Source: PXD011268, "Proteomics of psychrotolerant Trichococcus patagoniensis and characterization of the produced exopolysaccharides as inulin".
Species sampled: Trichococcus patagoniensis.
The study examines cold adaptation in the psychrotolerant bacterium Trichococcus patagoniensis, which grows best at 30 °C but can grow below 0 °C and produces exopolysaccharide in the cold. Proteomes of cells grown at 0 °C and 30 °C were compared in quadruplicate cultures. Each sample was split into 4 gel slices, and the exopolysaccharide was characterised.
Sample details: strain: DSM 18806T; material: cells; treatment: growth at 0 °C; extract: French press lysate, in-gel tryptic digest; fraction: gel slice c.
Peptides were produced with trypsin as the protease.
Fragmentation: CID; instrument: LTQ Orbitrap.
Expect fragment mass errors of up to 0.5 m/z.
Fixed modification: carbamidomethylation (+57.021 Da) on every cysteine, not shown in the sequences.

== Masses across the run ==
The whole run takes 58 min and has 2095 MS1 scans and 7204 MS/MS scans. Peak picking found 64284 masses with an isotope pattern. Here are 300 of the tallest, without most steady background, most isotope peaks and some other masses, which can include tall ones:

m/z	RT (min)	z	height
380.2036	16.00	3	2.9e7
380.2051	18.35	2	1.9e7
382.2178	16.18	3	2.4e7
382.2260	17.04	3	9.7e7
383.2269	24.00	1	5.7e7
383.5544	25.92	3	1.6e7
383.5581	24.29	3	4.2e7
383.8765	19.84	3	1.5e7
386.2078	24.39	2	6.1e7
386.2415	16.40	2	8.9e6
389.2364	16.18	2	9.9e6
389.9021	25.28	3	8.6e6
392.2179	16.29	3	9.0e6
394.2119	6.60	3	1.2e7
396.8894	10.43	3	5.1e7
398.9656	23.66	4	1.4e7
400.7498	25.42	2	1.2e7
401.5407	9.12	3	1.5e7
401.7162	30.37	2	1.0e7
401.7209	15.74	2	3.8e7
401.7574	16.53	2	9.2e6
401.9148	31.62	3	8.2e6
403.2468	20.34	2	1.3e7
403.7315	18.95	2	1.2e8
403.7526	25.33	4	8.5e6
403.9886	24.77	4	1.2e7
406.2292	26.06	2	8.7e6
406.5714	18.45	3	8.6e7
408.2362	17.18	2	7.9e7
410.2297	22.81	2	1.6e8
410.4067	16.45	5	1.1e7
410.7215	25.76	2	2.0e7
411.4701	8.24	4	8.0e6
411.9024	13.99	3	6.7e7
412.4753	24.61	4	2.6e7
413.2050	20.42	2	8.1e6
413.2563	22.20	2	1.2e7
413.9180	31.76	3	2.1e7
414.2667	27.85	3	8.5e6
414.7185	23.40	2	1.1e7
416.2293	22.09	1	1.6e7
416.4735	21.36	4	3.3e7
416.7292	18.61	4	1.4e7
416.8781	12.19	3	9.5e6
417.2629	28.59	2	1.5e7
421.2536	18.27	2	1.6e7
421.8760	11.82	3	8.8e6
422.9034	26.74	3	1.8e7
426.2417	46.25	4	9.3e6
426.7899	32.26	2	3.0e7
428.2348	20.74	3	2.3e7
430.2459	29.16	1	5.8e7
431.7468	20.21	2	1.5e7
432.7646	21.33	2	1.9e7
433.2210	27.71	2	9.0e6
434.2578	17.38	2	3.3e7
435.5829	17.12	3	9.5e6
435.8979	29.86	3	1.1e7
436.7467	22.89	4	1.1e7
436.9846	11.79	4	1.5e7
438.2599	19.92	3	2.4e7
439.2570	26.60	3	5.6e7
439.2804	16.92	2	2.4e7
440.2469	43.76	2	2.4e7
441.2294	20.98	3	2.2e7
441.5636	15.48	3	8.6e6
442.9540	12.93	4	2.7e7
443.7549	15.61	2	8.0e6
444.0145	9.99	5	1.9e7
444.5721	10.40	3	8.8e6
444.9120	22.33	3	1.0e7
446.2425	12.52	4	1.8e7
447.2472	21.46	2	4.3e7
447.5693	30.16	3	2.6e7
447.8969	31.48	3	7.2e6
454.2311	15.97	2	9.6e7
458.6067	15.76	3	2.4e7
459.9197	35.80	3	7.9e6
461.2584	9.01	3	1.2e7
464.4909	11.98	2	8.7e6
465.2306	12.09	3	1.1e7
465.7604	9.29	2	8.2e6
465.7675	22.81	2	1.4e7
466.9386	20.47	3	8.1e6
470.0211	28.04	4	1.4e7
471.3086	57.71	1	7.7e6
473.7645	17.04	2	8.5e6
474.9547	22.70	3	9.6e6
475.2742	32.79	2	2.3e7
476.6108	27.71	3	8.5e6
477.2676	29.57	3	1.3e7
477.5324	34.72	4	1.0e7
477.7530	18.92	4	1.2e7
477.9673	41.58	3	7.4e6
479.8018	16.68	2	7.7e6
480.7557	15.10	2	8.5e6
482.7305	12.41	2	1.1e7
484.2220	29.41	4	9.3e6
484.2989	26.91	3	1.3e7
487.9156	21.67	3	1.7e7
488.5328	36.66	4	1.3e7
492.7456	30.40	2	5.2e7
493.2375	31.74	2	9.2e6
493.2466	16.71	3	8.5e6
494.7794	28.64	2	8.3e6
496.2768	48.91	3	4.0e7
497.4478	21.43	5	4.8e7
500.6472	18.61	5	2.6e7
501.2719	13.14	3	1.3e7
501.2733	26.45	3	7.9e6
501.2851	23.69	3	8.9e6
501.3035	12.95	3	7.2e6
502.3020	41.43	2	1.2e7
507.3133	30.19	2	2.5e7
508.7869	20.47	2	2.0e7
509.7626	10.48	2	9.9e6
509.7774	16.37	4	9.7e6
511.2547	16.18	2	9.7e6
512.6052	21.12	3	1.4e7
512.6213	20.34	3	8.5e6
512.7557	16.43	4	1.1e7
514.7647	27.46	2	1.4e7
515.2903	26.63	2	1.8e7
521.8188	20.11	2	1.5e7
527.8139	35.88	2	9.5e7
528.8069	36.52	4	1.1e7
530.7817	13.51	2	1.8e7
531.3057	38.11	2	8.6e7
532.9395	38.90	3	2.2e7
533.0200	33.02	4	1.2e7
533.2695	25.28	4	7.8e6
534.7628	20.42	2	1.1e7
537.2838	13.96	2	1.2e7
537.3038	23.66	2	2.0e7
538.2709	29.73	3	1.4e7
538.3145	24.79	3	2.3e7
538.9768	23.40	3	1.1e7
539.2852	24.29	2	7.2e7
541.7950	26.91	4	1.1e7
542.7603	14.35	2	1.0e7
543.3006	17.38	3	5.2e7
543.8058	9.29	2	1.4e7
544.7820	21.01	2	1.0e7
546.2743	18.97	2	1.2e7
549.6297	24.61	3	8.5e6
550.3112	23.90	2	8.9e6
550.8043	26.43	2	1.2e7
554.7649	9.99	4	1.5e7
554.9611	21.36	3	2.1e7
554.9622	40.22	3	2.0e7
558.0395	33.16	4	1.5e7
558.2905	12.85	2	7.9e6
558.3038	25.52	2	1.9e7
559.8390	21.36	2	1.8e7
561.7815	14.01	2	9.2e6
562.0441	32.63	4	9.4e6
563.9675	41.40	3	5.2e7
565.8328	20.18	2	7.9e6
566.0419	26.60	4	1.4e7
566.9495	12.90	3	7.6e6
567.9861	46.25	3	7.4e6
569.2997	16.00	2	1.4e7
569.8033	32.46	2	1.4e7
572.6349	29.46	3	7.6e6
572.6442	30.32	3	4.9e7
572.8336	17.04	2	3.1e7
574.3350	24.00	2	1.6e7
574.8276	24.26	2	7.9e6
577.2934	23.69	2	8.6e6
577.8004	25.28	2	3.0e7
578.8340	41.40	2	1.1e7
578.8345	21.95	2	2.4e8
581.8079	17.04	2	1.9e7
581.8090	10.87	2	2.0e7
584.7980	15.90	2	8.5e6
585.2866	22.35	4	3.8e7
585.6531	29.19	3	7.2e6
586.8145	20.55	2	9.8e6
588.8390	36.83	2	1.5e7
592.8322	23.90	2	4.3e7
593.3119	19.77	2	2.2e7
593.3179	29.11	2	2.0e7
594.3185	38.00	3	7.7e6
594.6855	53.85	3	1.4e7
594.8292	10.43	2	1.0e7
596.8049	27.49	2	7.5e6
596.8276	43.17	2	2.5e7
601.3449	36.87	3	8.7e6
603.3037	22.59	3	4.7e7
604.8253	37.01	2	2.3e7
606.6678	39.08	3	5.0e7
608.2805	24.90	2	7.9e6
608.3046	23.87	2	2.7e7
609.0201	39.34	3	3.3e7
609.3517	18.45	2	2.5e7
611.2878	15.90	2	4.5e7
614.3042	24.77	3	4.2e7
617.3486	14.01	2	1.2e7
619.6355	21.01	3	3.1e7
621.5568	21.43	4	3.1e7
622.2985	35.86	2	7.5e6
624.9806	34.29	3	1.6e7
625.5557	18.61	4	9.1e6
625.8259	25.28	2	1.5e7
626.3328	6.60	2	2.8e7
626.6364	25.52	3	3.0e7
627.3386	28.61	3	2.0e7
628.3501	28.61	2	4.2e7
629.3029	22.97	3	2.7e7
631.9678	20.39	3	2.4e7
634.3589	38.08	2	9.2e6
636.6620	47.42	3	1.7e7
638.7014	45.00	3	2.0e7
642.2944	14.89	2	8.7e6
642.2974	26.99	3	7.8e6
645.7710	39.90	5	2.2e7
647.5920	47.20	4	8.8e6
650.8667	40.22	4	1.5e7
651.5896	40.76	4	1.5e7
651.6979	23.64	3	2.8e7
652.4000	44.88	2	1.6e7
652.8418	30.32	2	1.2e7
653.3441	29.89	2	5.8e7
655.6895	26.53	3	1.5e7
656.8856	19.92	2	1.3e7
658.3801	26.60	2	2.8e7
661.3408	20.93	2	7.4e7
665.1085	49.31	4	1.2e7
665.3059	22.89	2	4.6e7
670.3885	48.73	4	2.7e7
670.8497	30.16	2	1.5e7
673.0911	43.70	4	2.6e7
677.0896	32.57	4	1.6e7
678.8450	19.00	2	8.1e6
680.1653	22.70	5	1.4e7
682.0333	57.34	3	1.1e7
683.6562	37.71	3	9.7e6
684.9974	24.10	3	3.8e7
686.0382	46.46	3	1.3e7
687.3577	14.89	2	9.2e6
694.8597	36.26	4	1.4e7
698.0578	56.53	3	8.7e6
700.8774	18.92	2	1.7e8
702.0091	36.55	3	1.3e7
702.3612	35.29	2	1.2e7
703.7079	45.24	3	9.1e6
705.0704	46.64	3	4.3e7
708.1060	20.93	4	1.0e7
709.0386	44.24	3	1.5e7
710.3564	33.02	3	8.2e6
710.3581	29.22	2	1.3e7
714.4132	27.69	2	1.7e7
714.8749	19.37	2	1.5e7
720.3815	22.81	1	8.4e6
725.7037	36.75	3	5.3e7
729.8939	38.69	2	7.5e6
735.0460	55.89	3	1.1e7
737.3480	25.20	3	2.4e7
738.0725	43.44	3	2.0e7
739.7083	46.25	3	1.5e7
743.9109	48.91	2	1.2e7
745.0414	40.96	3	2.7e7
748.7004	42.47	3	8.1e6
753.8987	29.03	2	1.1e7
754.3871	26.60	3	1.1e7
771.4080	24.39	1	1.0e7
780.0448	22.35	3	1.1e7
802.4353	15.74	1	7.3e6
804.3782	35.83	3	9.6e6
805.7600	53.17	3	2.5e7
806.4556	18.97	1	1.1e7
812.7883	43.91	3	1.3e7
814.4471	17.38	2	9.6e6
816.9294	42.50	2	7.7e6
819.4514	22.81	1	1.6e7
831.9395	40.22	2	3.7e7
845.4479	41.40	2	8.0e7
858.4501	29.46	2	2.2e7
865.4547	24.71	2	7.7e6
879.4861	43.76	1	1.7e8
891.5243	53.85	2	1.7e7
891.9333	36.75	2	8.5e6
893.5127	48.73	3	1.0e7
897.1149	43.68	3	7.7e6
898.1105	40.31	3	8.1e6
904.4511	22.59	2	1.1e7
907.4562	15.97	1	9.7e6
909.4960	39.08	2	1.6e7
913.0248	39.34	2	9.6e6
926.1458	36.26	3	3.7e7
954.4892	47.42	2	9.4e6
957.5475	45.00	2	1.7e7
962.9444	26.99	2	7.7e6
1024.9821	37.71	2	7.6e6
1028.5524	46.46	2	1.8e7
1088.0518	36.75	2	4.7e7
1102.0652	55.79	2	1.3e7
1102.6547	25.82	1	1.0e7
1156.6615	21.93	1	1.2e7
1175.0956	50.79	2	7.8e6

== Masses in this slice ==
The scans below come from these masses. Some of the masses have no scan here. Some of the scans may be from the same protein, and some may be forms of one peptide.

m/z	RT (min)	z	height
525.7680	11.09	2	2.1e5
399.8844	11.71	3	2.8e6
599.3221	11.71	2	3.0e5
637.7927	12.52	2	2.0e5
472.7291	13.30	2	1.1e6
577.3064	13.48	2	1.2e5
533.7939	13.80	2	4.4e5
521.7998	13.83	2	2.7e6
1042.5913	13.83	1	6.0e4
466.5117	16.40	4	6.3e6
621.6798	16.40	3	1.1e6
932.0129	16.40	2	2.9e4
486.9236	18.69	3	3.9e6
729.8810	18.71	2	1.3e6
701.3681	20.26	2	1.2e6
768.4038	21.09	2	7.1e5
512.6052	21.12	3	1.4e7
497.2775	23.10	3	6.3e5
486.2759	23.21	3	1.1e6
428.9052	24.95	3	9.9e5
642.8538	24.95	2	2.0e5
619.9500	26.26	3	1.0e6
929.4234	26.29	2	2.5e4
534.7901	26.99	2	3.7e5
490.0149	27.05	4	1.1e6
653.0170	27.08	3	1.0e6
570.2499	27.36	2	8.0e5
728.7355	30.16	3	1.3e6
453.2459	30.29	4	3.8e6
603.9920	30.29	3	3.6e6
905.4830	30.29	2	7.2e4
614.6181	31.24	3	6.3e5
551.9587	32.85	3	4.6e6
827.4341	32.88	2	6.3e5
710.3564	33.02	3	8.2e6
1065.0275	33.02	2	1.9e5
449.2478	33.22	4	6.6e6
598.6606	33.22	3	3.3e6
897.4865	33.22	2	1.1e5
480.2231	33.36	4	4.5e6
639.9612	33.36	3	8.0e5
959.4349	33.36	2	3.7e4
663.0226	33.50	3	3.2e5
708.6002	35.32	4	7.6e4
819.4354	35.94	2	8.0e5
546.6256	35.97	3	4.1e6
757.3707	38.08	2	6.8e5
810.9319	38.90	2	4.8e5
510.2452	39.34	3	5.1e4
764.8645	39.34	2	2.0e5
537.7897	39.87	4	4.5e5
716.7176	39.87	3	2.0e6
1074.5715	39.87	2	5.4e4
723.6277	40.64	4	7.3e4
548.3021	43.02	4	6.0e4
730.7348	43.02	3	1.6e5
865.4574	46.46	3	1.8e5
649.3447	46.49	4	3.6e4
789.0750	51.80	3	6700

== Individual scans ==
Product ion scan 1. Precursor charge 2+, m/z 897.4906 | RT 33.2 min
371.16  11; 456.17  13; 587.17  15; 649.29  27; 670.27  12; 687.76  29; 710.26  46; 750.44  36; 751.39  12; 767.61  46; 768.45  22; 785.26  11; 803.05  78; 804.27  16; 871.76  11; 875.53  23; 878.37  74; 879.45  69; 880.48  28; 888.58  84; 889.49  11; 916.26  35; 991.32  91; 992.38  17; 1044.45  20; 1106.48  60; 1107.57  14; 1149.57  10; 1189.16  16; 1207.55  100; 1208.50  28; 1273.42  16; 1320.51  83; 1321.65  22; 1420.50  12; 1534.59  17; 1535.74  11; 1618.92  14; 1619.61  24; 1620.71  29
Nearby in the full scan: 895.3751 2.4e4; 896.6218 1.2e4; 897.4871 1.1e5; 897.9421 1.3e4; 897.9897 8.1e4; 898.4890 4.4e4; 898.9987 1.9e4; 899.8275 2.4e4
Shortlist: {"MKDVLTDIQTGAFAKR": "99%"}
Peak assignments: 456.17: b(4)-H2O, 587.17: b(5), 649.29: y(6), 670.27: b(6)-H2O, 710.26: y(13)^2+, 750.44: y(7), 751.39: y(7) iso1, 767.61: y(14)^2+, 785.26: b(7)-H2O, 803.05: b(7), 878.37: y(8), 888.58: parent-H2O^2+, 916.26: b(8), 991.32: y(9), 992.38: y(9) iso1, 1044.45: b(9), 1106.48: y(10), 1107.57: y(10) iso1, 1207.55: y(11), 1208.50: y(11) iso1, 1273.42: b(12), 1320.51: y(12), 1321.65: y(12) iso1, 1420.50: b(13), 1534.59: y(14), 1535.74: y(14) iso1, 1619.61: b(15), 1620.71: b(15) iso1

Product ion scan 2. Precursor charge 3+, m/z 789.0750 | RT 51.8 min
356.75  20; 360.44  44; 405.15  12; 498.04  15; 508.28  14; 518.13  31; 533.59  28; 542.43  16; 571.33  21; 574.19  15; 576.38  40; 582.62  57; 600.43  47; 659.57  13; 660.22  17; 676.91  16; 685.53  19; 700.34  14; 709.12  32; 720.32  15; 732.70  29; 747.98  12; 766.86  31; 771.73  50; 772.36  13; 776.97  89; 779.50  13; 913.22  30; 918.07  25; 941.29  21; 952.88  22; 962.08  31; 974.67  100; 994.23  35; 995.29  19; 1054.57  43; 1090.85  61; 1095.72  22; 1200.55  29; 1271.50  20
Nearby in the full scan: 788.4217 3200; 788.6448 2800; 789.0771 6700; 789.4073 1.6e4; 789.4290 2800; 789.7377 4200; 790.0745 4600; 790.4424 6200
Shortlist: {"[-17.0265]-QFAKGSAVPALFAVYQDATGNAR": "90%"}
Peak assignments: 498.04: b(5)-NH3 or y(9)^2+, 518.13: y(5), 571.33: y(6)-H2O, 574.19: a(6) or y(11)-H2O^2+, 676.91: b(14)-H2O^2+, 772.36: b(8), 974.67: b(19)^2+, 1200.55: b(12), 1271.50: b(13)

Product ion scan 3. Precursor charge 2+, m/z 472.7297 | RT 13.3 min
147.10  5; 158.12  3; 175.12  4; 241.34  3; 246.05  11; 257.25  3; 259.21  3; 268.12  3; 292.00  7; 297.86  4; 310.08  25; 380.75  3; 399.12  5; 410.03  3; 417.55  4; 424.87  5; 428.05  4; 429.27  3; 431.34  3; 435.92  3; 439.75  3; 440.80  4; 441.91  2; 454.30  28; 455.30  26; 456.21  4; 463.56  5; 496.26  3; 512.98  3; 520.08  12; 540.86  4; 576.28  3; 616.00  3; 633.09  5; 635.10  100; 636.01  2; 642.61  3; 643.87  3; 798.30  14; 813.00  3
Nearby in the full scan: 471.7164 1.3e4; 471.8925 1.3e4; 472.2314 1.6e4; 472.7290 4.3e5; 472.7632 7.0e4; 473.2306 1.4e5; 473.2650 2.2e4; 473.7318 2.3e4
Shortlist: {"RFTDDYK": "45%"}
Peak assignments: 147.10: y(1), 292.00: y(2)-H2O, 310.08: y(2), 520.08: b(4), 635.10: b(5), 636.01: b(5) iso1, 798.30: b(6)

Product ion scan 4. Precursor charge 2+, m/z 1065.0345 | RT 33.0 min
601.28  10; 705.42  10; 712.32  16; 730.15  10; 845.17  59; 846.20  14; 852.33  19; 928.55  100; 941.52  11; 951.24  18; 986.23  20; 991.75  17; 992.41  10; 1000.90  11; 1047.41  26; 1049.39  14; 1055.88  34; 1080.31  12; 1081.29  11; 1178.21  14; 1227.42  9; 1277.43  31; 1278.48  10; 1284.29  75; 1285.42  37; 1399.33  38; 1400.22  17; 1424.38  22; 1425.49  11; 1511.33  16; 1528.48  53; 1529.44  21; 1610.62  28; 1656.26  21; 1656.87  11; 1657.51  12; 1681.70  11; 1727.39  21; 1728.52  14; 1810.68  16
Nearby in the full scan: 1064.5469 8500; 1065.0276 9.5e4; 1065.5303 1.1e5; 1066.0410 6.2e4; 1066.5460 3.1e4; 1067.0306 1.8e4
Shortlist: {"SADKAKEDGFEVFSVAEATK": "99%"}
Peak assignments: 601.28: b(6), 730.15: b(7), 845.17: b(8), 846.20: b(8) iso1, 852.33: y(8), 928.55: y(17)^2+, 951.24: y(9), 986.23: y(18)^2+, 991.75: b(19)^2+, 1049.39: b(10), 1055.88: parent-H2O^2+, 1080.31: y(10), 1178.21: b(11), 1227.42: y(11), 1277.43: b(12), 1278.48: b(12) iso1, 1284.29: y(12), 1285.42: y(12) iso1, 1399.33: y(13), 1400.22: y(13) iso1, 1424.38: b(13), 1425.49: b(13) iso1, 1511.33: b(14), 1528.48: y(14), 1529.44: y(14) iso1, 1610.62: b(15), 1681.70: b(16), 1727.39: y(16), 1728.52: y(16) iso1, 1810.68: b(17)

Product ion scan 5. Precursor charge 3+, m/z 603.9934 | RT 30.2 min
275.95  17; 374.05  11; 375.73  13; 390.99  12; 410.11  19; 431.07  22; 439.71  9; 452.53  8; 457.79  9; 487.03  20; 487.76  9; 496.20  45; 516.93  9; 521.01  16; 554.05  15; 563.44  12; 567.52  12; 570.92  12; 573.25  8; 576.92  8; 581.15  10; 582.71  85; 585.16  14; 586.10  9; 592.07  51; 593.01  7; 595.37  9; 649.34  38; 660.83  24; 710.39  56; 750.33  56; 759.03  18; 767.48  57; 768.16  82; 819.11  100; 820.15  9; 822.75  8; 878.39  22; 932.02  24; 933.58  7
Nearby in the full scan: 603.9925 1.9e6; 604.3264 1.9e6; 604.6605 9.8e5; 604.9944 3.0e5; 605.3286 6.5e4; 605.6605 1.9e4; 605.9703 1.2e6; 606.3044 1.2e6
Against scan 1, this peptide measures about 15.99 Da heavier. Recurring here: that scan's y(6), y(7), y(8) and y(13)^2+. Moved by the same mass: that scan's b(7) to 819.11.
Shortlist: {"M[+15.9949]KDVLTDIQTGAFAKR": "99%"}
Peak assignments: 275.95: b(2), 374.05: y(3), 375.73: y(7)^2+, 390.99: b(3), 410.11: b(7)^2+, 439.71: y(8)^2+, 457.79: b(8)-H2O^2+, 496.20: y(9)^2+, 521.01: y(4), 554.05: y(10)^2+, 581.15: b(10)^2+, 585.16: b(5)-H2O, 592.07: y(5), 593.01: y(5) iso1, 595.37: y(11)-H2O^2+, 649.34: y(6), 660.83: y(12)^2+, 710.39: y(13)^2+, 750.33: y(7), 768.16: y(14)^2+, 819.11: b(7), 820.15: b(7) iso1, 822.75: y(15)-H2O^2+, 878.39: y(8)

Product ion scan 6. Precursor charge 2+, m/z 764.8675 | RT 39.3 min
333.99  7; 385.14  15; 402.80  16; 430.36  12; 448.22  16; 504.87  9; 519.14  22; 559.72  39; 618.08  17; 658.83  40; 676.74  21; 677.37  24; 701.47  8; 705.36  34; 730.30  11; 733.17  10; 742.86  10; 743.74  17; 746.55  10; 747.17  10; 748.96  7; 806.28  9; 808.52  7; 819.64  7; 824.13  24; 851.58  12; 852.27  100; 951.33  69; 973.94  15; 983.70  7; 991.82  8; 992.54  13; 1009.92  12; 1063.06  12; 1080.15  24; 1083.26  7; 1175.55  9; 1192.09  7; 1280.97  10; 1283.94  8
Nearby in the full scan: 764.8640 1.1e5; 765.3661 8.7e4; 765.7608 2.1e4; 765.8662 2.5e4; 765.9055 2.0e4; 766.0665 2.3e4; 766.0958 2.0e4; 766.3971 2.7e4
Compared with scan 4, the neutral mass is about 600.33 Da lighter. The peaks in common include that scan's y(8), y(9) and y(10). Shifted by that mass: that scan's b(13) to 824.13 (b(7) here).
Shortlist: {"EDGFEVFSVAEATK": "99%"}
Peak assignments: 448.22: y(4), 519.14: y(5), 618.08: y(6), 705.36: y(7), 806.28: b(7)-H2O, 824.13: b(7), 852.27: y(8), 951.33: y(9), 1080.15: y(10)

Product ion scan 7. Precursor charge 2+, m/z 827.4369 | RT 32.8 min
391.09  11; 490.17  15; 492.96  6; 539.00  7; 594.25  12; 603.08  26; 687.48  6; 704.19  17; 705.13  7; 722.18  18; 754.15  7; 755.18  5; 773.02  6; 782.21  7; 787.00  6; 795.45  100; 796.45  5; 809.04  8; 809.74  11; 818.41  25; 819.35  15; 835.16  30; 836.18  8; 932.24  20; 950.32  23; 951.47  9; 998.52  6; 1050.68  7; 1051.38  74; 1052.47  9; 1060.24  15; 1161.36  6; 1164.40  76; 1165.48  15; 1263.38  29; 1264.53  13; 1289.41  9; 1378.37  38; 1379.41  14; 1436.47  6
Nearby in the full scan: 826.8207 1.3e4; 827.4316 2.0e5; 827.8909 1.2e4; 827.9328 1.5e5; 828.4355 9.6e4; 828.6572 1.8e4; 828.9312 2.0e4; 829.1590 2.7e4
Against scan 5, this peptide measures about 156.10 Da lighter. Shared peaks include scan 5's b(3). Moved by the same mass: that scan's y(6) to 492.96 (y(5) here), y(7) to 594.25 (y(6) here), y(8) to 722.18 (y(7) here).
Shortlist: {"M[+15.9949]KDVLTDIQTGAFAK": "99%"}
Peak assignments: 391.09: b(3), 490.17: b(4), 492.96: y(5), 594.25: y(6), 603.08: b(5), 704.19: b(6), 722.18: y(7), 818.41: parent-H2O^2+, 835.16: y(8), 836.18: y(8) iso1, 932.24: b(8), 950.32: y(9), 951.47: y(9) iso1, 1051.38: y(10), 1052.47: y(10) iso1, 1060.24: b(9), 1161.36: b(10), 1164.40: y(11), 1165.48: y(11) iso1, 1263.38: y(12), 1264.53: y(12) iso1, 1289.41: b(12), 1378.37: y(13), 1379.41: y(13) iso1, 1436.47: b(13)

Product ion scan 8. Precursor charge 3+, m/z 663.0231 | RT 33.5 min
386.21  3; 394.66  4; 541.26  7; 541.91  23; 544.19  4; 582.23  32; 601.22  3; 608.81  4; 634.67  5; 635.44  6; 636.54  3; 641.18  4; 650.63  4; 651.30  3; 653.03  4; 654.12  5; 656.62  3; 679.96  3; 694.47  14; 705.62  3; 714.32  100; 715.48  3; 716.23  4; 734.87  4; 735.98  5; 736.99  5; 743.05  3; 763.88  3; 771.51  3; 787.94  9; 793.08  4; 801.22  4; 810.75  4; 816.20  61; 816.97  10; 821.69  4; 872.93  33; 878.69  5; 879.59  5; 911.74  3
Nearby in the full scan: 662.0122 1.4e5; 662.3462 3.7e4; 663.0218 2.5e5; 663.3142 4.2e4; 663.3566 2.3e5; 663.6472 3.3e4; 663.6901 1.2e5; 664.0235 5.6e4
Shortlist: {"EIIGM[+15.9949]PEDIKESIQQLK": "99%"}
Peak assignments: 582.23: y(15)^3+, 679.96: b(12)^2+, 714.32: y(12)^2+, 787.94: y(13)^2+, 816.20: y(14)^2+, 872.93: y(15)^2+

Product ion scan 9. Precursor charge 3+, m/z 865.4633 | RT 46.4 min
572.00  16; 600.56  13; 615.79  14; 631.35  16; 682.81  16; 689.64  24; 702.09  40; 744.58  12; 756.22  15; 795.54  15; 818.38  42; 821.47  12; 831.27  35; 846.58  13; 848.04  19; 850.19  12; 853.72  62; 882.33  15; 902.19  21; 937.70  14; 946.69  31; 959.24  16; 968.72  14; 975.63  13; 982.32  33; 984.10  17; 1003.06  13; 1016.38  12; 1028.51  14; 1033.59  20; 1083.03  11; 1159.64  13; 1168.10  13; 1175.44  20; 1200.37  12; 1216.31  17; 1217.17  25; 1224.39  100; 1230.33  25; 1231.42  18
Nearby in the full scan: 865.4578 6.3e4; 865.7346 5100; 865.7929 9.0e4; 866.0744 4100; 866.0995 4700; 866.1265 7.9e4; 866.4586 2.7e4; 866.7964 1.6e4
Shortlist: {"LITNSVLDKVFFGNSGAEANEGAIK": "99%"}
Peak assignments: 615.79: b(11)^2+, 682.81: y(14)^2+, 702.09: y(7), 756.22: y(15)^2+ or y(22)^3+, 818.38: b(15)^2+, 831.27: y(8), 846.58: b(16)^2+, 882.33: b(17)^2+, 902.19: y(9), 946.69: b(18)^2+, 959.24: y(10), 982.32: b(19)^2+, 984.10: y(19)^2+ or b(9), 1033.59: y(20)^2+, 1168.10: b(23)^2+, 1217.17: y(13), 1224.39: b(24)^2+, 1230.33: b(11), 1231.42: b(11) iso1

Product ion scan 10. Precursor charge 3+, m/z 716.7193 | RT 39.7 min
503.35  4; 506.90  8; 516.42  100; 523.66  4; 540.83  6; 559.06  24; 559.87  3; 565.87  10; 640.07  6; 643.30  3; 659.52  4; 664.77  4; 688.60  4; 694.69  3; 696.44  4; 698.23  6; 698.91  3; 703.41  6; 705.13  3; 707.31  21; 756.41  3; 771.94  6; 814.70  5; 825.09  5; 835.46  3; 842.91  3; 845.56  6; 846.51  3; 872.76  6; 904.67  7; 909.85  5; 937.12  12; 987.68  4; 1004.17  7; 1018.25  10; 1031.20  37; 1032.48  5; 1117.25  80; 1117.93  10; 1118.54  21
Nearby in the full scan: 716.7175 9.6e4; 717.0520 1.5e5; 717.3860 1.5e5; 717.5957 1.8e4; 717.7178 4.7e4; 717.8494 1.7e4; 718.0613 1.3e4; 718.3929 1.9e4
Shortlist: {"IAAYHFTTLVPNLGM[+15.9949]VQTR": "99%"}
Peak assignments: 503.35: y(4), 516.42: y(9)^2+, 559.06: b(10)^2+, 565.87: y(10)^2+, 703.41: b(6), 707.31: y(6), 937.12: b(17)^2+, 1018.25: b(9) or y(18)^2+, 1031.20: y(9), 1117.25: b(10)

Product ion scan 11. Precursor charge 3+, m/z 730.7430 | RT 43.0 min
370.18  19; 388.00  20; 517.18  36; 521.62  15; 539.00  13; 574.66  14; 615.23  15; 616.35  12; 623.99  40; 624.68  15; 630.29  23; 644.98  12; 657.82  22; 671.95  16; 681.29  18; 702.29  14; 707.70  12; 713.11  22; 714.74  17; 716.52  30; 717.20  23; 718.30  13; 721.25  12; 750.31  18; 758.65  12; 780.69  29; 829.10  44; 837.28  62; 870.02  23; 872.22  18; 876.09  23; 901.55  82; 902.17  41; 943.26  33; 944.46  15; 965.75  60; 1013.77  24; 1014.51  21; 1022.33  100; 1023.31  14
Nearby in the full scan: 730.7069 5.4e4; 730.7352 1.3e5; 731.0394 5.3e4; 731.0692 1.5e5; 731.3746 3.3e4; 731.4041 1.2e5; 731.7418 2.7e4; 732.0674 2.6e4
Shortlist: {"APEHLTAVSELVNAQLEQIK": "90%"}
Peak assignments: 388.00: y(3), 517.18: y(4), 521.62: y(9)^2+, 574.66: b(11)^2+, 615.23: b(12)-H2O^2+, 623.99: b(12)^2+, 630.29: y(5), 681.29: b(13)^2+, 707.70: b(14)-H2O^2+, 716.52: b(14)^2+, 780.69: b(15)^2+, 829.10: y(7), 837.28: b(16)^2+, 901.55: b(17)^2+, 943.26: y(8), 944.46: y(8) iso1, 965.75: b(18)^2+, 1022.33: b(19)^2+

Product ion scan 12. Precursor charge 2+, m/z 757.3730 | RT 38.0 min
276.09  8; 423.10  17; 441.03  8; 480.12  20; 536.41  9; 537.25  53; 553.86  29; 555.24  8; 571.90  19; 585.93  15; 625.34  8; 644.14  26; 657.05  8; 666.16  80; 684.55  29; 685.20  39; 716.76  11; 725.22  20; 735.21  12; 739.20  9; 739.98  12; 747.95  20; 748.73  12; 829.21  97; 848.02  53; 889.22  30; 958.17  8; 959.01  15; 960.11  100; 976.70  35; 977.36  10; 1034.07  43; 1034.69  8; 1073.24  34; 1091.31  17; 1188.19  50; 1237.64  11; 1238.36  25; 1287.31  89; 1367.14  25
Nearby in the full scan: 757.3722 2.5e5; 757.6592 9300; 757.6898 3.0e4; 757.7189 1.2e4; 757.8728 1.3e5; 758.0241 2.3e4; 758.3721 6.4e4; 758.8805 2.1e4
Shortlist: {"LIVDLMYEGGM[+15.9949]EK": "99%"}
Peak assignments: 276.09: y(2), 423.10: y(3) or b(4)-H2O, 441.03: b(4), 480.12: y(4), 537.25: y(9)^2+ or y(5), 553.86: b(5), 644.14: y(11)^2+, 657.05: a(6), 666.16: y(6), 685.20: b(6), 747.95: parent-H2O^2+, 829.21: y(7), 848.02: b(7), 960.11: y(8), 977.36: b(8), 1034.07: b(9), 1073.24: y(9), 1091.31: b(10), 1188.19: y(10), 1238.36: b(11), 1287.31: y(11)

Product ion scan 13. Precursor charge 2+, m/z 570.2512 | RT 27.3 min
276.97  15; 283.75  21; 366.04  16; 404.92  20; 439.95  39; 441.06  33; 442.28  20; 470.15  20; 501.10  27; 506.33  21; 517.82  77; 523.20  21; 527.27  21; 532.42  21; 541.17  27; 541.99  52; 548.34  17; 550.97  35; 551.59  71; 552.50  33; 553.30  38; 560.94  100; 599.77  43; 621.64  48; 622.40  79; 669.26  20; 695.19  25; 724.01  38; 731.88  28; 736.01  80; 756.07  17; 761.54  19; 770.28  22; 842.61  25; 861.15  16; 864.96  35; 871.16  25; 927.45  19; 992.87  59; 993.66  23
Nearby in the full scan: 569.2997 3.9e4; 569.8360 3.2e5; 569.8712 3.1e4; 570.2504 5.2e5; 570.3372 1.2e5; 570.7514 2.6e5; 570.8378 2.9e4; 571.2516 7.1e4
Shortlist: {"M[+15.9949]MPFVNEQQ": "55%", "MM[+15.9949]PFVNEQQ": "40%"}
The fragments leave the site open.
Peak assignments for the first candidate: 501.10: y(4)-NH3, 523.20: b(4), 560.94: parent-H2O^2+, 622.40: b(5), 861.15: y(7)

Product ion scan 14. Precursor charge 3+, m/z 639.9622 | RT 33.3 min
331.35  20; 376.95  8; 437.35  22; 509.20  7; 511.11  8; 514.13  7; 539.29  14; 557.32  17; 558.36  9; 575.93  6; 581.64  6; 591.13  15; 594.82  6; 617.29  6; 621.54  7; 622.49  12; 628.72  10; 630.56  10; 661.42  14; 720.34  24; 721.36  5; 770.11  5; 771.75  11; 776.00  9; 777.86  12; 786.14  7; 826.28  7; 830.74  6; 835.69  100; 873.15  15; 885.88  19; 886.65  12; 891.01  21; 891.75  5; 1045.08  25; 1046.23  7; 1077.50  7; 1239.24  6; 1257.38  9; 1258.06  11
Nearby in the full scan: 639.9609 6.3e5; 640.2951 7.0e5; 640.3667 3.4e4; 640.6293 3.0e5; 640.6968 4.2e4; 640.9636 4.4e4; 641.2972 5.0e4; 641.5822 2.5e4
Shortlist: {"FTDDYKAGFPDFHAMR": "99%"}
Peak assignments: 331.35: y(5)^2+, 376.95: y(3), 437.35: y(7)^2+, 511.11: y(8)^2+, 514.13: y(4), 539.29: y(9)^2+, 557.32: y(14)^3+, 591.13: y(15)^3+, 720.34: y(12)^2+, 770.11: b(6), 771.75: b(13)^2+, 776.00: y(6), 777.86: y(13)^2+, 826.28: y(14)-H2O^2+, 835.69: y(14)^2+, 873.15: y(7), 885.88: y(15)^2+, 1045.08: b(9), 1046.23: b(9) iso1, 1077.50: y(9), 1239.24: b(11)-H2O, 1257.38: b(11)

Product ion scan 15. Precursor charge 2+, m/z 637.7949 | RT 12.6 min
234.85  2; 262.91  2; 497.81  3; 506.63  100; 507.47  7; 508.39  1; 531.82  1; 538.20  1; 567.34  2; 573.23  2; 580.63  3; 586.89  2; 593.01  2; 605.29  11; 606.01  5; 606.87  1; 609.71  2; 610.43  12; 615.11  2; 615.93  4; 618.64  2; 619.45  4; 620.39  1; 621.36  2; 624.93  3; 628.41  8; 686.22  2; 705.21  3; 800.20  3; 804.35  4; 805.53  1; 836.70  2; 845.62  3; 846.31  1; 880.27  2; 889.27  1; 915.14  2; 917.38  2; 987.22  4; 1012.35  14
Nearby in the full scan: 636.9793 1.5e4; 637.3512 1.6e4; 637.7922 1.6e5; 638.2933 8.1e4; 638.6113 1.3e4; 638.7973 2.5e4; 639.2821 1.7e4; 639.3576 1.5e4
Shortlist: {"YVPDGGPAGGDGGR": "90%"}
Peak assignments: 262.91: b(2), 497.81: y(12)-H2O^2+, 506.63: y(12)^2+, 800.20: y(10), 1012.35: y(12)

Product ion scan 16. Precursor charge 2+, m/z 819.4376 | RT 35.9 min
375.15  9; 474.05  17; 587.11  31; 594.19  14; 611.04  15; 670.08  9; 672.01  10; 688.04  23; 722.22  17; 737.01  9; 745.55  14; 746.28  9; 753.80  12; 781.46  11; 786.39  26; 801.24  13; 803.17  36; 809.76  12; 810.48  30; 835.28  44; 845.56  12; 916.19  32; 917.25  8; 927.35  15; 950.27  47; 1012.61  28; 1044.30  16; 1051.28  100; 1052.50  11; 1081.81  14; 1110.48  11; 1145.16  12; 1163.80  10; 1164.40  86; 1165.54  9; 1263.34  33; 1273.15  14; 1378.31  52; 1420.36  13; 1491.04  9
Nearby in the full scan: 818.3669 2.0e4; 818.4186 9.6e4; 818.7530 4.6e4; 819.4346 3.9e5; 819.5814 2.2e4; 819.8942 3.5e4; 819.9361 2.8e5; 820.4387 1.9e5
Against scan 7, this peptide measures about 16.00 Da lighter. Shared peaks include scan 7's y(6), y(7), y(8), y(9), y(10), y(11), y(12) and y(13). Shifted by that mass: that scan's b(3) to 375.15, b(4) to 474.05, b(5) to 587.11, b(6) to 688.04, b(8) to 916.19.
Shortlist: {"MKDVLTDIQTGAFAK": "99%"}
Peak assignments: 375.15: b(3), 474.05: b(4), 587.11: b(5), 594.19: y(6), 670.08: b(6)-H2O, 688.04: b(6), 722.22: y(7), 746.28: b(14)^2+, 753.80: y(14)^2+, 803.17: b(7), 810.48: parent-H2O^2+, 835.28: y(8), 916.19: b(8), 917.25: b(8) iso1, 950.27: y(9), 1044.30: b(9), 1051.28: y(10), 1145.16: b(10), 1164.40: y(11), 1165.54: y(11) iso1, 1263.34: y(12), 1378.31: y(13), 1420.36: b(13)

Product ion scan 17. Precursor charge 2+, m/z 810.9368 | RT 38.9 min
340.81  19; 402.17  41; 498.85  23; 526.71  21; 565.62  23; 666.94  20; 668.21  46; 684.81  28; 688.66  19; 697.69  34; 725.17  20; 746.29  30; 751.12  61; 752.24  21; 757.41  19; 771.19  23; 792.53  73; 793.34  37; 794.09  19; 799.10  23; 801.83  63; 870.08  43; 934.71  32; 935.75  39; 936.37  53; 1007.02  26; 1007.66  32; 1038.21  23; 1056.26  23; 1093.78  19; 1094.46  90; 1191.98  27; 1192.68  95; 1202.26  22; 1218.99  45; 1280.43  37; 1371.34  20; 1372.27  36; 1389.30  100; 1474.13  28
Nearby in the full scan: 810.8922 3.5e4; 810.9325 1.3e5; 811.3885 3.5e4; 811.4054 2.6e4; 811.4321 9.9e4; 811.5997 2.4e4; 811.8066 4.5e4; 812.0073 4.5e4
Shortlist: {"LLNWSAGQSVYGLGR": "99%"}
Peak assignments: 340.81: b(3), 402.17: y(4), 668.21: b(6)-NH3, 697.69: y(13)^2+, 725.17: b(7)-NH3, 751.12: y(7), 752.24: y(7) iso1, 801.83: parent-H2O^2+, 936.37: y(9), 1007.66: y(10), 1056.26: b(10), 1094.46: y(11), 1280.43: y(12)

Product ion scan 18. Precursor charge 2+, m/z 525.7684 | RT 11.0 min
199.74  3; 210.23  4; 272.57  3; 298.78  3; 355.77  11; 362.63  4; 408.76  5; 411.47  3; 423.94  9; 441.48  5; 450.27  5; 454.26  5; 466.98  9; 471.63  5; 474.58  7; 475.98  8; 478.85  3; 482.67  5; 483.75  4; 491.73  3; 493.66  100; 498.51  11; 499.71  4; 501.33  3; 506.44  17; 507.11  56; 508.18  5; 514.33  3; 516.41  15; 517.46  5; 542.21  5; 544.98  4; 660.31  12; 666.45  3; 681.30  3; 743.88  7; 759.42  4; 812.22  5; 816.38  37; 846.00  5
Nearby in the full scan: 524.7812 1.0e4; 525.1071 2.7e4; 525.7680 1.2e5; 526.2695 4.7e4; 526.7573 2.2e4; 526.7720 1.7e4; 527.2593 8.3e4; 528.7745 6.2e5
Shortlist: {"SM[+15.9949]GVDEKLR": "99%"}
Peak assignments: 408.76: y(7)^2+, 506.44: b(5), 516.41: parent-H2O^2+, 660.31: y(5), 759.42: y(6), 816.38: y(7)

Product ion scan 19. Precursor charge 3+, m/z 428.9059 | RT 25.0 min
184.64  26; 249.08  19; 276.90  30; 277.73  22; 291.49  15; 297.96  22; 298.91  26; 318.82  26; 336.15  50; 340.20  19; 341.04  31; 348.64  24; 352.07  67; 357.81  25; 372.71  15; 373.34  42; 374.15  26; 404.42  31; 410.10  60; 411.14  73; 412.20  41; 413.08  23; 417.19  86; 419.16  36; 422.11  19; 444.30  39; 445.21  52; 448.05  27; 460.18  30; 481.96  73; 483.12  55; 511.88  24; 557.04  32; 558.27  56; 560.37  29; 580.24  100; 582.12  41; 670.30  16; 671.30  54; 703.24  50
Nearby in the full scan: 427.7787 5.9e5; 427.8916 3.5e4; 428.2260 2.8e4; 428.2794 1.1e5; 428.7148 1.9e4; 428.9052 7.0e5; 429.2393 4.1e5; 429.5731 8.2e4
Shortlist: {"FHPTVNESILK": "95%"}
Peak assignments: 291.49: b(5)^2+, 348.64: b(6)^2+, 352.07: y(6)^2+, 448.05: b(8)-NH3^2+ or b(8)-H2O^2+, 460.18: y(4), 560.37: y(10)-H2O^2+, 582.12: b(5), 703.24: y(6)

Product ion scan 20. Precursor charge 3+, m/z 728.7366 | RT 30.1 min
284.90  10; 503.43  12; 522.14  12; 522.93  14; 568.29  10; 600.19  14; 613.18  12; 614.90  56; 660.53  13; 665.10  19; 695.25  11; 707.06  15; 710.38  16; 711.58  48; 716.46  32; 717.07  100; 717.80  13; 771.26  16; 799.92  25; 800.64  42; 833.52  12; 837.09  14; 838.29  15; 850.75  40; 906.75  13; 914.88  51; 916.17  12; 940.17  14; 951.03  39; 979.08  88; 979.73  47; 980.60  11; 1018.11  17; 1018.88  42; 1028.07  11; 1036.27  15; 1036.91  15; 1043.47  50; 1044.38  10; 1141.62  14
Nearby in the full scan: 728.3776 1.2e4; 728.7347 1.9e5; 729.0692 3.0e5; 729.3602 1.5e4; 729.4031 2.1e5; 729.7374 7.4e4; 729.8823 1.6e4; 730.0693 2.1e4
Shortlist: {"LNGAETGVLTGKPVVMNGSLAR": "98%"}
Peak assignments: 503.43: y(5), 568.29: b(6)-H2O, 614.90: y(12)^2+, 660.53: b(14)-H2O^2+, 771.26: y(15)^2+, 799.92: y(16)^2+, 850.75: y(17)^2+, 914.88: y(18)^2+, 979.08: y(20)^2+, 1036.27: y(21)^2+, 1043.47: y(10), 1044.38: y(10) iso1, 1141.62: b(12)

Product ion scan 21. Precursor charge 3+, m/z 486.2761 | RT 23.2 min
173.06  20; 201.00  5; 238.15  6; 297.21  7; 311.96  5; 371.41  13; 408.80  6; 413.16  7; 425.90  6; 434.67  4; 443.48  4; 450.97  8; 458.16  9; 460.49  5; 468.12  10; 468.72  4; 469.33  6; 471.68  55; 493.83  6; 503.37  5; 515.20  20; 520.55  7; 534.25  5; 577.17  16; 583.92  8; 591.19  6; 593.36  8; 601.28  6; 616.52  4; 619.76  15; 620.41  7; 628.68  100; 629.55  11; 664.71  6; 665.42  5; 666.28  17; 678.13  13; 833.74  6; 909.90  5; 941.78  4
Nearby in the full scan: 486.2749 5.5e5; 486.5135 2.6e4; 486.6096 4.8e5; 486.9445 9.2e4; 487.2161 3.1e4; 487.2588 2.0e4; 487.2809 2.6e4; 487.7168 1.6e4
Shortlist: {"TVAKDYIEKVYK": "99%"}
Peak assignments: 173.06: a(2), 201.00: b(2), 471.68: y(7)^2+, 515.20: b(5), 593.36: y(9)^2+, 619.76: y(10)-H2O^2+, 628.68: y(10)^2+, 666.28: y(5), 678.13: b(6) or y(11)^2+

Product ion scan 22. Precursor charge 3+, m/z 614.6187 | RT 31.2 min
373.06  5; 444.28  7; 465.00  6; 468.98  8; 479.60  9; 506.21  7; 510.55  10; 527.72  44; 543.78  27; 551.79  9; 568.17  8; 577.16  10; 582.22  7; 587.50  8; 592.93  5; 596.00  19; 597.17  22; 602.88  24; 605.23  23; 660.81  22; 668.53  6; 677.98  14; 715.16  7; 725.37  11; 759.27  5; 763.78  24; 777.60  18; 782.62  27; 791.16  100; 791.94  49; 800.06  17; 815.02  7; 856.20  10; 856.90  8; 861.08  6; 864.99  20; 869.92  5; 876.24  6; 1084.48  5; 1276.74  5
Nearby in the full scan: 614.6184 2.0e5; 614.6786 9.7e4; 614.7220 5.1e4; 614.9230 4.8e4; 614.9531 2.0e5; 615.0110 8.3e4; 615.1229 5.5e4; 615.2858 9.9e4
Shortlist: {"LFNM[+15.9949]TNFAHDESIMR": "90%"}
Peak assignments: 444.28: y(7)^2+, 479.60: y(8)^2+, 506.21: y(4), 527.72: y(13)^3+, 577.16: y(14)^3+, 605.23: b(5)-H2O, 660.81: y(11)^2+, 725.37: y(12)-H2O^2+, 782.62: y(13)-H2O^2+, 791.16: y(13)^2+, 864.99: y(14)^2+

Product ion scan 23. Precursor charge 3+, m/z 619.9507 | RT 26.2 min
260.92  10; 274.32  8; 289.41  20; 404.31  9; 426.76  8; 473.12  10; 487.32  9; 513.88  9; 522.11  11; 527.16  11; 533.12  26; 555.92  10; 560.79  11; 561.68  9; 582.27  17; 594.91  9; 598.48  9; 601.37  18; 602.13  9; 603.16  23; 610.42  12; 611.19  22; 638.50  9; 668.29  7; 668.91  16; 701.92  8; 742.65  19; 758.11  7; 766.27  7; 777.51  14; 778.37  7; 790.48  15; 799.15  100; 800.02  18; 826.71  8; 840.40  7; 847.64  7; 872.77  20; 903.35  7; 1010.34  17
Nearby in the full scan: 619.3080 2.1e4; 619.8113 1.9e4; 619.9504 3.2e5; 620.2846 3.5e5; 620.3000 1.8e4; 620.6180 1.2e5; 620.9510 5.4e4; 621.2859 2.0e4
Compared with scan 22, the neutral mass is about 16.00 Da heavier. Shifted by that mass, divided by the ion's charge: scan 22's y(13)^2+ to 799.15, y(14)^2+ to 872.77, y(14)^3+ to 582.27.
Shortlist: {"LFNM[+15.9949]TNFAHDESIM[+15.9949]R": "99%"}
Peak assignments: 260.92: b(2), 522.11: y(4) or b(4), 582.27: y(14)^3+, 668.91: y(11)^2+ or b(11)^2+, 742.65: y(12)^2+, 766.27: y(6), 799.15: y(13)^2+, 872.77: y(14)^2+, 903.35: y(7)

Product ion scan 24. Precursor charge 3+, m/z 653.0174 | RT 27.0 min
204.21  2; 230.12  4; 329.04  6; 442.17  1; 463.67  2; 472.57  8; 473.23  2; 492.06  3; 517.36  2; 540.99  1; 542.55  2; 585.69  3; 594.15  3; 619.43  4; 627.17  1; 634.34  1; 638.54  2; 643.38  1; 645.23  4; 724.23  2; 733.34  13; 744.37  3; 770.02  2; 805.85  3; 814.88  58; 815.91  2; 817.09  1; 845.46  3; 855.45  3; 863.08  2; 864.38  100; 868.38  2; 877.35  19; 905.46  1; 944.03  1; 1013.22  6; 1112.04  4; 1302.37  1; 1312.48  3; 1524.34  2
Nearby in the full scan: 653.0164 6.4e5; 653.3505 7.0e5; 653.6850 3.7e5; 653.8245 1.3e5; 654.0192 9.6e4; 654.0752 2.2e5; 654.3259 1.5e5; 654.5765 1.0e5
Shortlist: {"TKVYYDQDVTVKALEGK": "99%"}
Peak assignments: 204.21: y(2), 230.12: b(2), 329.04: b(3), 463.67: y(9)-H2O^2+, 472.57: y(9)^2+, 492.06: b(4), 517.36: y(5), 594.15: y(11)^2+, 619.43: y(16)^3+, 645.23: y(6), 733.34: y(13)^2+, 744.37: y(7), 770.02: b(6), 805.85: y(14)-H2O^2+, 814.88: y(14)^2+, 845.46: y(8), 855.45: y(15)-H2O^2+, 864.38: y(15)^2+, 868.38: b(15)-H2O^2+, 877.35: b(15)^2+, 1013.22: b(8), 1312.48: b(11)

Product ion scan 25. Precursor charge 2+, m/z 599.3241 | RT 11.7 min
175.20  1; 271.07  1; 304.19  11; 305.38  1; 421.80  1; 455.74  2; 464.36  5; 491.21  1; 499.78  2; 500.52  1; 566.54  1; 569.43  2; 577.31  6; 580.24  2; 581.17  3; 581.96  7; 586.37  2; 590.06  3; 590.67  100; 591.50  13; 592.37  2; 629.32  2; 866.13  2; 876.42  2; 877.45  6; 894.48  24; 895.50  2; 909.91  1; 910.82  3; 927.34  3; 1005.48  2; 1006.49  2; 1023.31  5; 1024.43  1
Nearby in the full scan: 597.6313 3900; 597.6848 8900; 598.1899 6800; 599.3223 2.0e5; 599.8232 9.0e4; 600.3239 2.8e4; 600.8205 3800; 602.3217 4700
Shortlist: {"QAAPALGREER": "90%"}
Peak assignments: 304.19: y(2), 464.36: y(8)^2+, 581.17: a(7), 590.67: parent-H2O^2+, 876.42: b(9)-H2O, 877.45: b(9)-NH3, 894.48: b(9), 895.50: b(9) iso1, 927.34: y(8), 1006.49: b(10)-NH3, 1023.31: b(10), 1024.43: b(10) iso1

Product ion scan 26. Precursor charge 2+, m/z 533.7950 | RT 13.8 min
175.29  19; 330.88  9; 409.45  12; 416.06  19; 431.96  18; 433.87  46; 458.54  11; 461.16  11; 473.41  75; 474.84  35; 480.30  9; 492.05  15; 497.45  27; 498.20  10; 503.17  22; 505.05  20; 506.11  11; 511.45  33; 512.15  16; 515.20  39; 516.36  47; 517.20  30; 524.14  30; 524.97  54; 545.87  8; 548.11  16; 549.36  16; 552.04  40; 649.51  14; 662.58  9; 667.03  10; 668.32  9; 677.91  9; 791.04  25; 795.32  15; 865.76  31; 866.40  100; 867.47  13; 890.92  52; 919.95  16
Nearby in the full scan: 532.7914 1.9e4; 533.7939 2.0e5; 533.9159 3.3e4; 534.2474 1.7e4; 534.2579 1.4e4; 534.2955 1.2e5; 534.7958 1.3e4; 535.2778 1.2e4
Shortlist: {"TVAKDYIEK": "99%"}
Peak assignments: 433.87: y(7)^2+, 498.20: b(5)-NH3, 515.20: b(5), 524.97: parent-H2O^2+, 552.04: y(4), 667.03: y(5), 795.32: y(6), 866.40: y(7), 867.47: y(7) iso1

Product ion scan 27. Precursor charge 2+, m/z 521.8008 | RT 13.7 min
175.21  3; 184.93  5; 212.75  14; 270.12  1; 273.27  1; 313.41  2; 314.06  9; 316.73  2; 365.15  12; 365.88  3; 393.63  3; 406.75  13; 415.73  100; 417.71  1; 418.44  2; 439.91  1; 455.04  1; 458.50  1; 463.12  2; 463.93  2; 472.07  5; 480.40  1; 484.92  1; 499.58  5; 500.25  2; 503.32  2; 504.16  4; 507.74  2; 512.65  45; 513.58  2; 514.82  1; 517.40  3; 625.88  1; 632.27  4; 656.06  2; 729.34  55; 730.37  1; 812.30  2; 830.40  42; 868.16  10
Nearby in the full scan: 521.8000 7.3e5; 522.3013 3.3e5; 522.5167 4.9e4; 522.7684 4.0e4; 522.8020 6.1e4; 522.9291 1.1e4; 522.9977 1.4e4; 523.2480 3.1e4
Shortlist: {"VITPDVKDR": "99%"}
Peak assignments: 175.21: y(1), 184.93: a(2), 314.06: b(3), 316.73: y(5)^2+, 365.15: y(6)^2+, 406.75: y(7)-H2O^2+, 415.73: y(7)^2+, 472.07: y(8)^2+, 512.65: parent-H2O^2+, 517.40: y(4), 632.27: y(5), 729.34: y(6), 730.37: y(6) iso1, 830.40: y(7), 868.16: b(8)

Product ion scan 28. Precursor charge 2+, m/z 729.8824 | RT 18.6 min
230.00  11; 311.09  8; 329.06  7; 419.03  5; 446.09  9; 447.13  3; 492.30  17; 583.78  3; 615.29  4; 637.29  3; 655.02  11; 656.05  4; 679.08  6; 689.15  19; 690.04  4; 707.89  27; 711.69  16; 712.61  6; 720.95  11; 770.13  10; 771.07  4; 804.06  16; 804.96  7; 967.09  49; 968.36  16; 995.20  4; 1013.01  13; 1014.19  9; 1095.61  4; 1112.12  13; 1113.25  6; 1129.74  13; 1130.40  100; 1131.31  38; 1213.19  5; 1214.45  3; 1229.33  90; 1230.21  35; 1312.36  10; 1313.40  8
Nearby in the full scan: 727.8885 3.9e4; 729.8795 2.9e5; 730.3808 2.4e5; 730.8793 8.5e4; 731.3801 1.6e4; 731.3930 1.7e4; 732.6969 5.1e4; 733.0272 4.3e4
Against scan 24, the neutral mass is about 498.28 Da lighter. Recurring here: scan 24's b(2), b(4), b(6), b(8) and b(11). Moved by the same mass, divided by the ion's charge: that scan's y(15)^2+ to 615.29 (y(10)^2+ here).
Shortlist: {"TKVYYDQDVTVK": "99%"}
Peak assignments: 230.00: b(2), 311.09: b(3)-H2O, 446.09: y(4), 447.13: y(4) iso1, 492.30: b(4), 615.29: y(10)^2+, 637.29: b(5)-H2O, 655.02: b(5), 656.05: b(5) iso1, 679.08: y(11)^2+, 689.15: y(6), 690.04: y(6) iso1, 720.95: parent-H2O^2+, 770.13: b(6), 771.07: b(6) iso1, 804.06: y(7), 804.96: y(7) iso1, 967.09: y(8), 995.20: b(8)-H2O, 1013.01: b(8), 1014.19: b(8) iso1, 1112.12: b(9), 1130.40: y(9), 1131.31: y(9) iso1, 1213.19: b(10), 1229.33: y(10), 1230.21: y(10) iso1, 1312.36: b(11), 1313.40: b(11) iso1

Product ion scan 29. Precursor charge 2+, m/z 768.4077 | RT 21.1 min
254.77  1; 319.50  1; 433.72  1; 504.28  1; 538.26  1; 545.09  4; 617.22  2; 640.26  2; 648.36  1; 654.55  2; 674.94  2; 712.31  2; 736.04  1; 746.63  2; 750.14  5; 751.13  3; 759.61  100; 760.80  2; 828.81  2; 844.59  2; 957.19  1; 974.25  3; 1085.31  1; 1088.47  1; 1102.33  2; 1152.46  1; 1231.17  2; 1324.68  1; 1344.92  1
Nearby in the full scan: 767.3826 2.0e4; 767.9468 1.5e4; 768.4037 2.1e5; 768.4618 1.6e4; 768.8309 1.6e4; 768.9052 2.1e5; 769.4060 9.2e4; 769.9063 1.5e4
Shortlist: {"QQGHQIEAVGAELR": "90%"}
Peak assignments: 545.09: y(5), 674.94: b(6)-NH3, 759.61: parent-H2O^2+, 974.25: b(9)-NH3

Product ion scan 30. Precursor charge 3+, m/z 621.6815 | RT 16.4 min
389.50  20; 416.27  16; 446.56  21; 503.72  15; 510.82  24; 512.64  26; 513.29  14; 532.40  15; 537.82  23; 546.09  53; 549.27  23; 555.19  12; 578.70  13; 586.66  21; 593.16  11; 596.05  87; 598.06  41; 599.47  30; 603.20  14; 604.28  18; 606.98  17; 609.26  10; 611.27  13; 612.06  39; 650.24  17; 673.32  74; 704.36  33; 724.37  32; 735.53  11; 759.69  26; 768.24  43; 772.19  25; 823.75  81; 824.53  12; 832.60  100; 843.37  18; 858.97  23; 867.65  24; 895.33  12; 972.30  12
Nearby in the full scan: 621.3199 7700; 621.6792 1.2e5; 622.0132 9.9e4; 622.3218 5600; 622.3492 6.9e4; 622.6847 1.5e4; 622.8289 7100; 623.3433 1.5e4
Shortlist: {"AKQQGHQIEAVGAELRK": "99%"}
Peak assignments: 416.27: y(3), 446.56: b(8)^2+, 510.82: b(9)^2+, 513.29: b(5), 546.09: b(10)^2+, 596.05: b(11)^2+, 598.06: y(16)^3+, 650.24: b(6), 673.32: y(6), 704.36: y(13)^2+, 724.37: b(14)^2+, 768.24: y(14)^2+, 832.60: y(15)^2+, 843.37: y(8), 858.97: b(16)^2+, 972.30: y(9)

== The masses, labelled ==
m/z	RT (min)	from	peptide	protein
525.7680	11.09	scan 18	SM[+15.9949]GVDEKLR	obg
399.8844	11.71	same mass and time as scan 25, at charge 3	QAAPALGREER	Cell division protein ZapA (A0A2T5IKL0)
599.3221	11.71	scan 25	QAAPALGREER	Cell division protein ZapA (A0A2T5IKL0)
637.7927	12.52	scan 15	YVPDGGPAGGDGGR	obg
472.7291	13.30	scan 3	RFTDDYK (only a guess)	ilvC, if the peptide is right
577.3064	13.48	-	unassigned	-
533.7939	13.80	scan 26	TVAKDYIEK	Glutamate dehydrogenase (A0A2T5IRC4)
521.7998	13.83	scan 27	VITPDVKDR	ilvC
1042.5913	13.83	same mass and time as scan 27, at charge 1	VITPDVKDR	ilvC
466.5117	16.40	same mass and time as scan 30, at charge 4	AKQQGHQIEAVGAELRK	ilvC
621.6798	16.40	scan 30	AKQQGHQIEAVGAELRK	ilvC
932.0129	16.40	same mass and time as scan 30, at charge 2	AKQQGHQIEAVGAELRK	ilvC
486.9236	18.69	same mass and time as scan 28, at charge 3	TKVYYDQDVTVK	ilvC
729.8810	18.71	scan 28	TKVYYDQDVTVK	ilvC
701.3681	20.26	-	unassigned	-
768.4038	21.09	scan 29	QQGHQIEAVGAELR	ilvC
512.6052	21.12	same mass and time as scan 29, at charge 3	QQGHQIEAVGAELR	ilvC
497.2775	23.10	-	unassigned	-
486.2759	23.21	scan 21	TVAKDYIEKVYK	Glutamate dehydrogenase (A0A2T5IRC4)
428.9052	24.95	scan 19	FHPTVNESILK	Glutamate dehydrogenase (A0A2T5IRC4)
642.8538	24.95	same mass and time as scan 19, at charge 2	FHPTVNESILK	Glutamate dehydrogenase (A0A2T5IRC4)
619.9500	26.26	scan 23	LFNM[+15.9949]TNFAHDESIM[+15.9949]R	obg
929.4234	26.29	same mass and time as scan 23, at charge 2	LFNM[+15.9949]TNFAHDESIM[+15.9949]R	obg
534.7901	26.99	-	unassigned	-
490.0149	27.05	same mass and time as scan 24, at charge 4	TKVYYDQDVTVKALEGK	ilvC
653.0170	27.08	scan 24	TKVYYDQDVTVKALEGK	ilvC
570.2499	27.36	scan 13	M[+15.9949]MPFVNEQQ (site uncertain)	ilvC
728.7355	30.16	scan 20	LNGAETGVLTGKPVVMNGSLAR	Glutamate dehydrogenase (A0A2T5IRC4)
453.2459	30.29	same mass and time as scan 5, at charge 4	M[+15.9949]KDVLTDIQTGAFAKR	ilvC
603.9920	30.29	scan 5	M[+15.9949]KDVLTDIQTGAFAKR	ilvC
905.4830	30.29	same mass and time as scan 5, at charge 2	M[+15.9949]KDVLTDIQTGAFAKR	ilvC
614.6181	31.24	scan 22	LFNM[+15.9949]TNFAHDESIMR	obg
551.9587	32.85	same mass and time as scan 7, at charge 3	M[+15.9949]KDVLTDIQTGAFAK	ilvC
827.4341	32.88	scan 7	M[+15.9949]KDVLTDIQTGAFAK	ilvC
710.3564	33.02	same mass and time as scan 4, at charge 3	SADKAKEDGFEVFSVAEATK	ilvC
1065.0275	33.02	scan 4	SADKAKEDGFEVFSVAEATK	ilvC
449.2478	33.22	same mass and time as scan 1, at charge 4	MKDVLTDIQTGAFAKR	ilvC
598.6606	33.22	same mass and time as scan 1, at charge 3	MKDVLTDIQTGAFAKR	ilvC
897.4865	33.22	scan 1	MKDVLTDIQTGAFAKR	ilvC
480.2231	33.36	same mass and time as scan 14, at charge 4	FTDDYKAGFPDFHAMR	ilvC
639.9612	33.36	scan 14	FTDDYKAGFPDFHAMR	ilvC
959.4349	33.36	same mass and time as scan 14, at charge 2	FTDDYKAGFPDFHAMR	ilvC
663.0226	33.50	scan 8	EIIGM[+15.9949]PEDIKESIQQLK	UDP-galactopyranose mutase (A0A2T5IQ39)
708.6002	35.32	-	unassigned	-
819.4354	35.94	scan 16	MKDVLTDIQTGAFAK	ilvC
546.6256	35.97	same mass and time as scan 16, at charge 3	MKDVLTDIQTGAFAK	ilvC
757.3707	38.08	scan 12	LIVDLMYEGGM[+15.9949]EK	ilvC
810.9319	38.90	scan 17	LLNWSAGQSVYGLGR	UDP-galactopyranose mutase (A0A2T5IQ39)
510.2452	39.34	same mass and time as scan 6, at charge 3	EDGFEVFSVAEATK	ilvC
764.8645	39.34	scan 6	EDGFEVFSVAEATK	ilvC
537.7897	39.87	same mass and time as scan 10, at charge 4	IAAYHFTTLVPNLGM[+15.9949]VQTR	obg
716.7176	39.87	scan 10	IAAYHFTTLVPNLGM[+15.9949]VQTR	obg
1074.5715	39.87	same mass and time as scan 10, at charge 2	IAAYHFTTLVPNLGM[+15.9949]VQTR	obg
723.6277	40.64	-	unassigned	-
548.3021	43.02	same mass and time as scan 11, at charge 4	APEHLTAVSELVNAQLEQIK	Cell division protein ZapA (A0A2T5IKL0)
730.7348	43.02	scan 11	APEHLTAVSELVNAQLEQIK	Cell division protein ZapA (A0A2T5IKL0)
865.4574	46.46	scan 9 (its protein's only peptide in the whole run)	LITNSVLDKVFFGNSGAEANEGAIK	argD (rests on one peptide)
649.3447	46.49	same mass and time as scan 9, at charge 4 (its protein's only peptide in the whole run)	LITNSVLDKVFFGNSGAEANEGAIK	argD (rests on one peptide)
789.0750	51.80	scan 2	[-17.0265]-QFAKGSAVPALFAVYQDATGNAR	ilvC

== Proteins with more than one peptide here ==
- Scans 1, 2, 4, 5, 6, 7, 12, 13, 14, 16, 24, 27, 28, 29 and 30: 13 peptides of Ketol-acid reductoisomerase (NADP(+)) (ilvC, A0A2T5IKW6). These scans cover residues 2-18, 52-71, 139-161, 233-245 and 265-331 of its 331 residues. Scan 3 may belong here too.
- Scans 8 and 17: 2 peptides of UDP-galactopyranose mutase (C8U37_10244, A0A2T5IQ39). These scans cover residues 262-278 and 363-377 of its 412 residues.
- Scans 10, 15, 18, 22 and 23: 4 peptides of GTPase Obg (obg, A0A2T5IKC8). These scans cover residues 29-42, 187-205, 385-399 and 406-414 of its 435 residues.
- Scans 11 and 25: 2 peptides of Cell division protein ZapA (C8U37_109130, A0A2T5IKL0). These scans cover residues 24-54 of its 262 residues.
- Scans 19, 20, 21 and 26: 4 peptides of Glutamate dehydrogenase (C8U37_101216, A0A2T5IRC4). These scans cover residues 2-13, 98-108 and 187-208 of its 448 residues.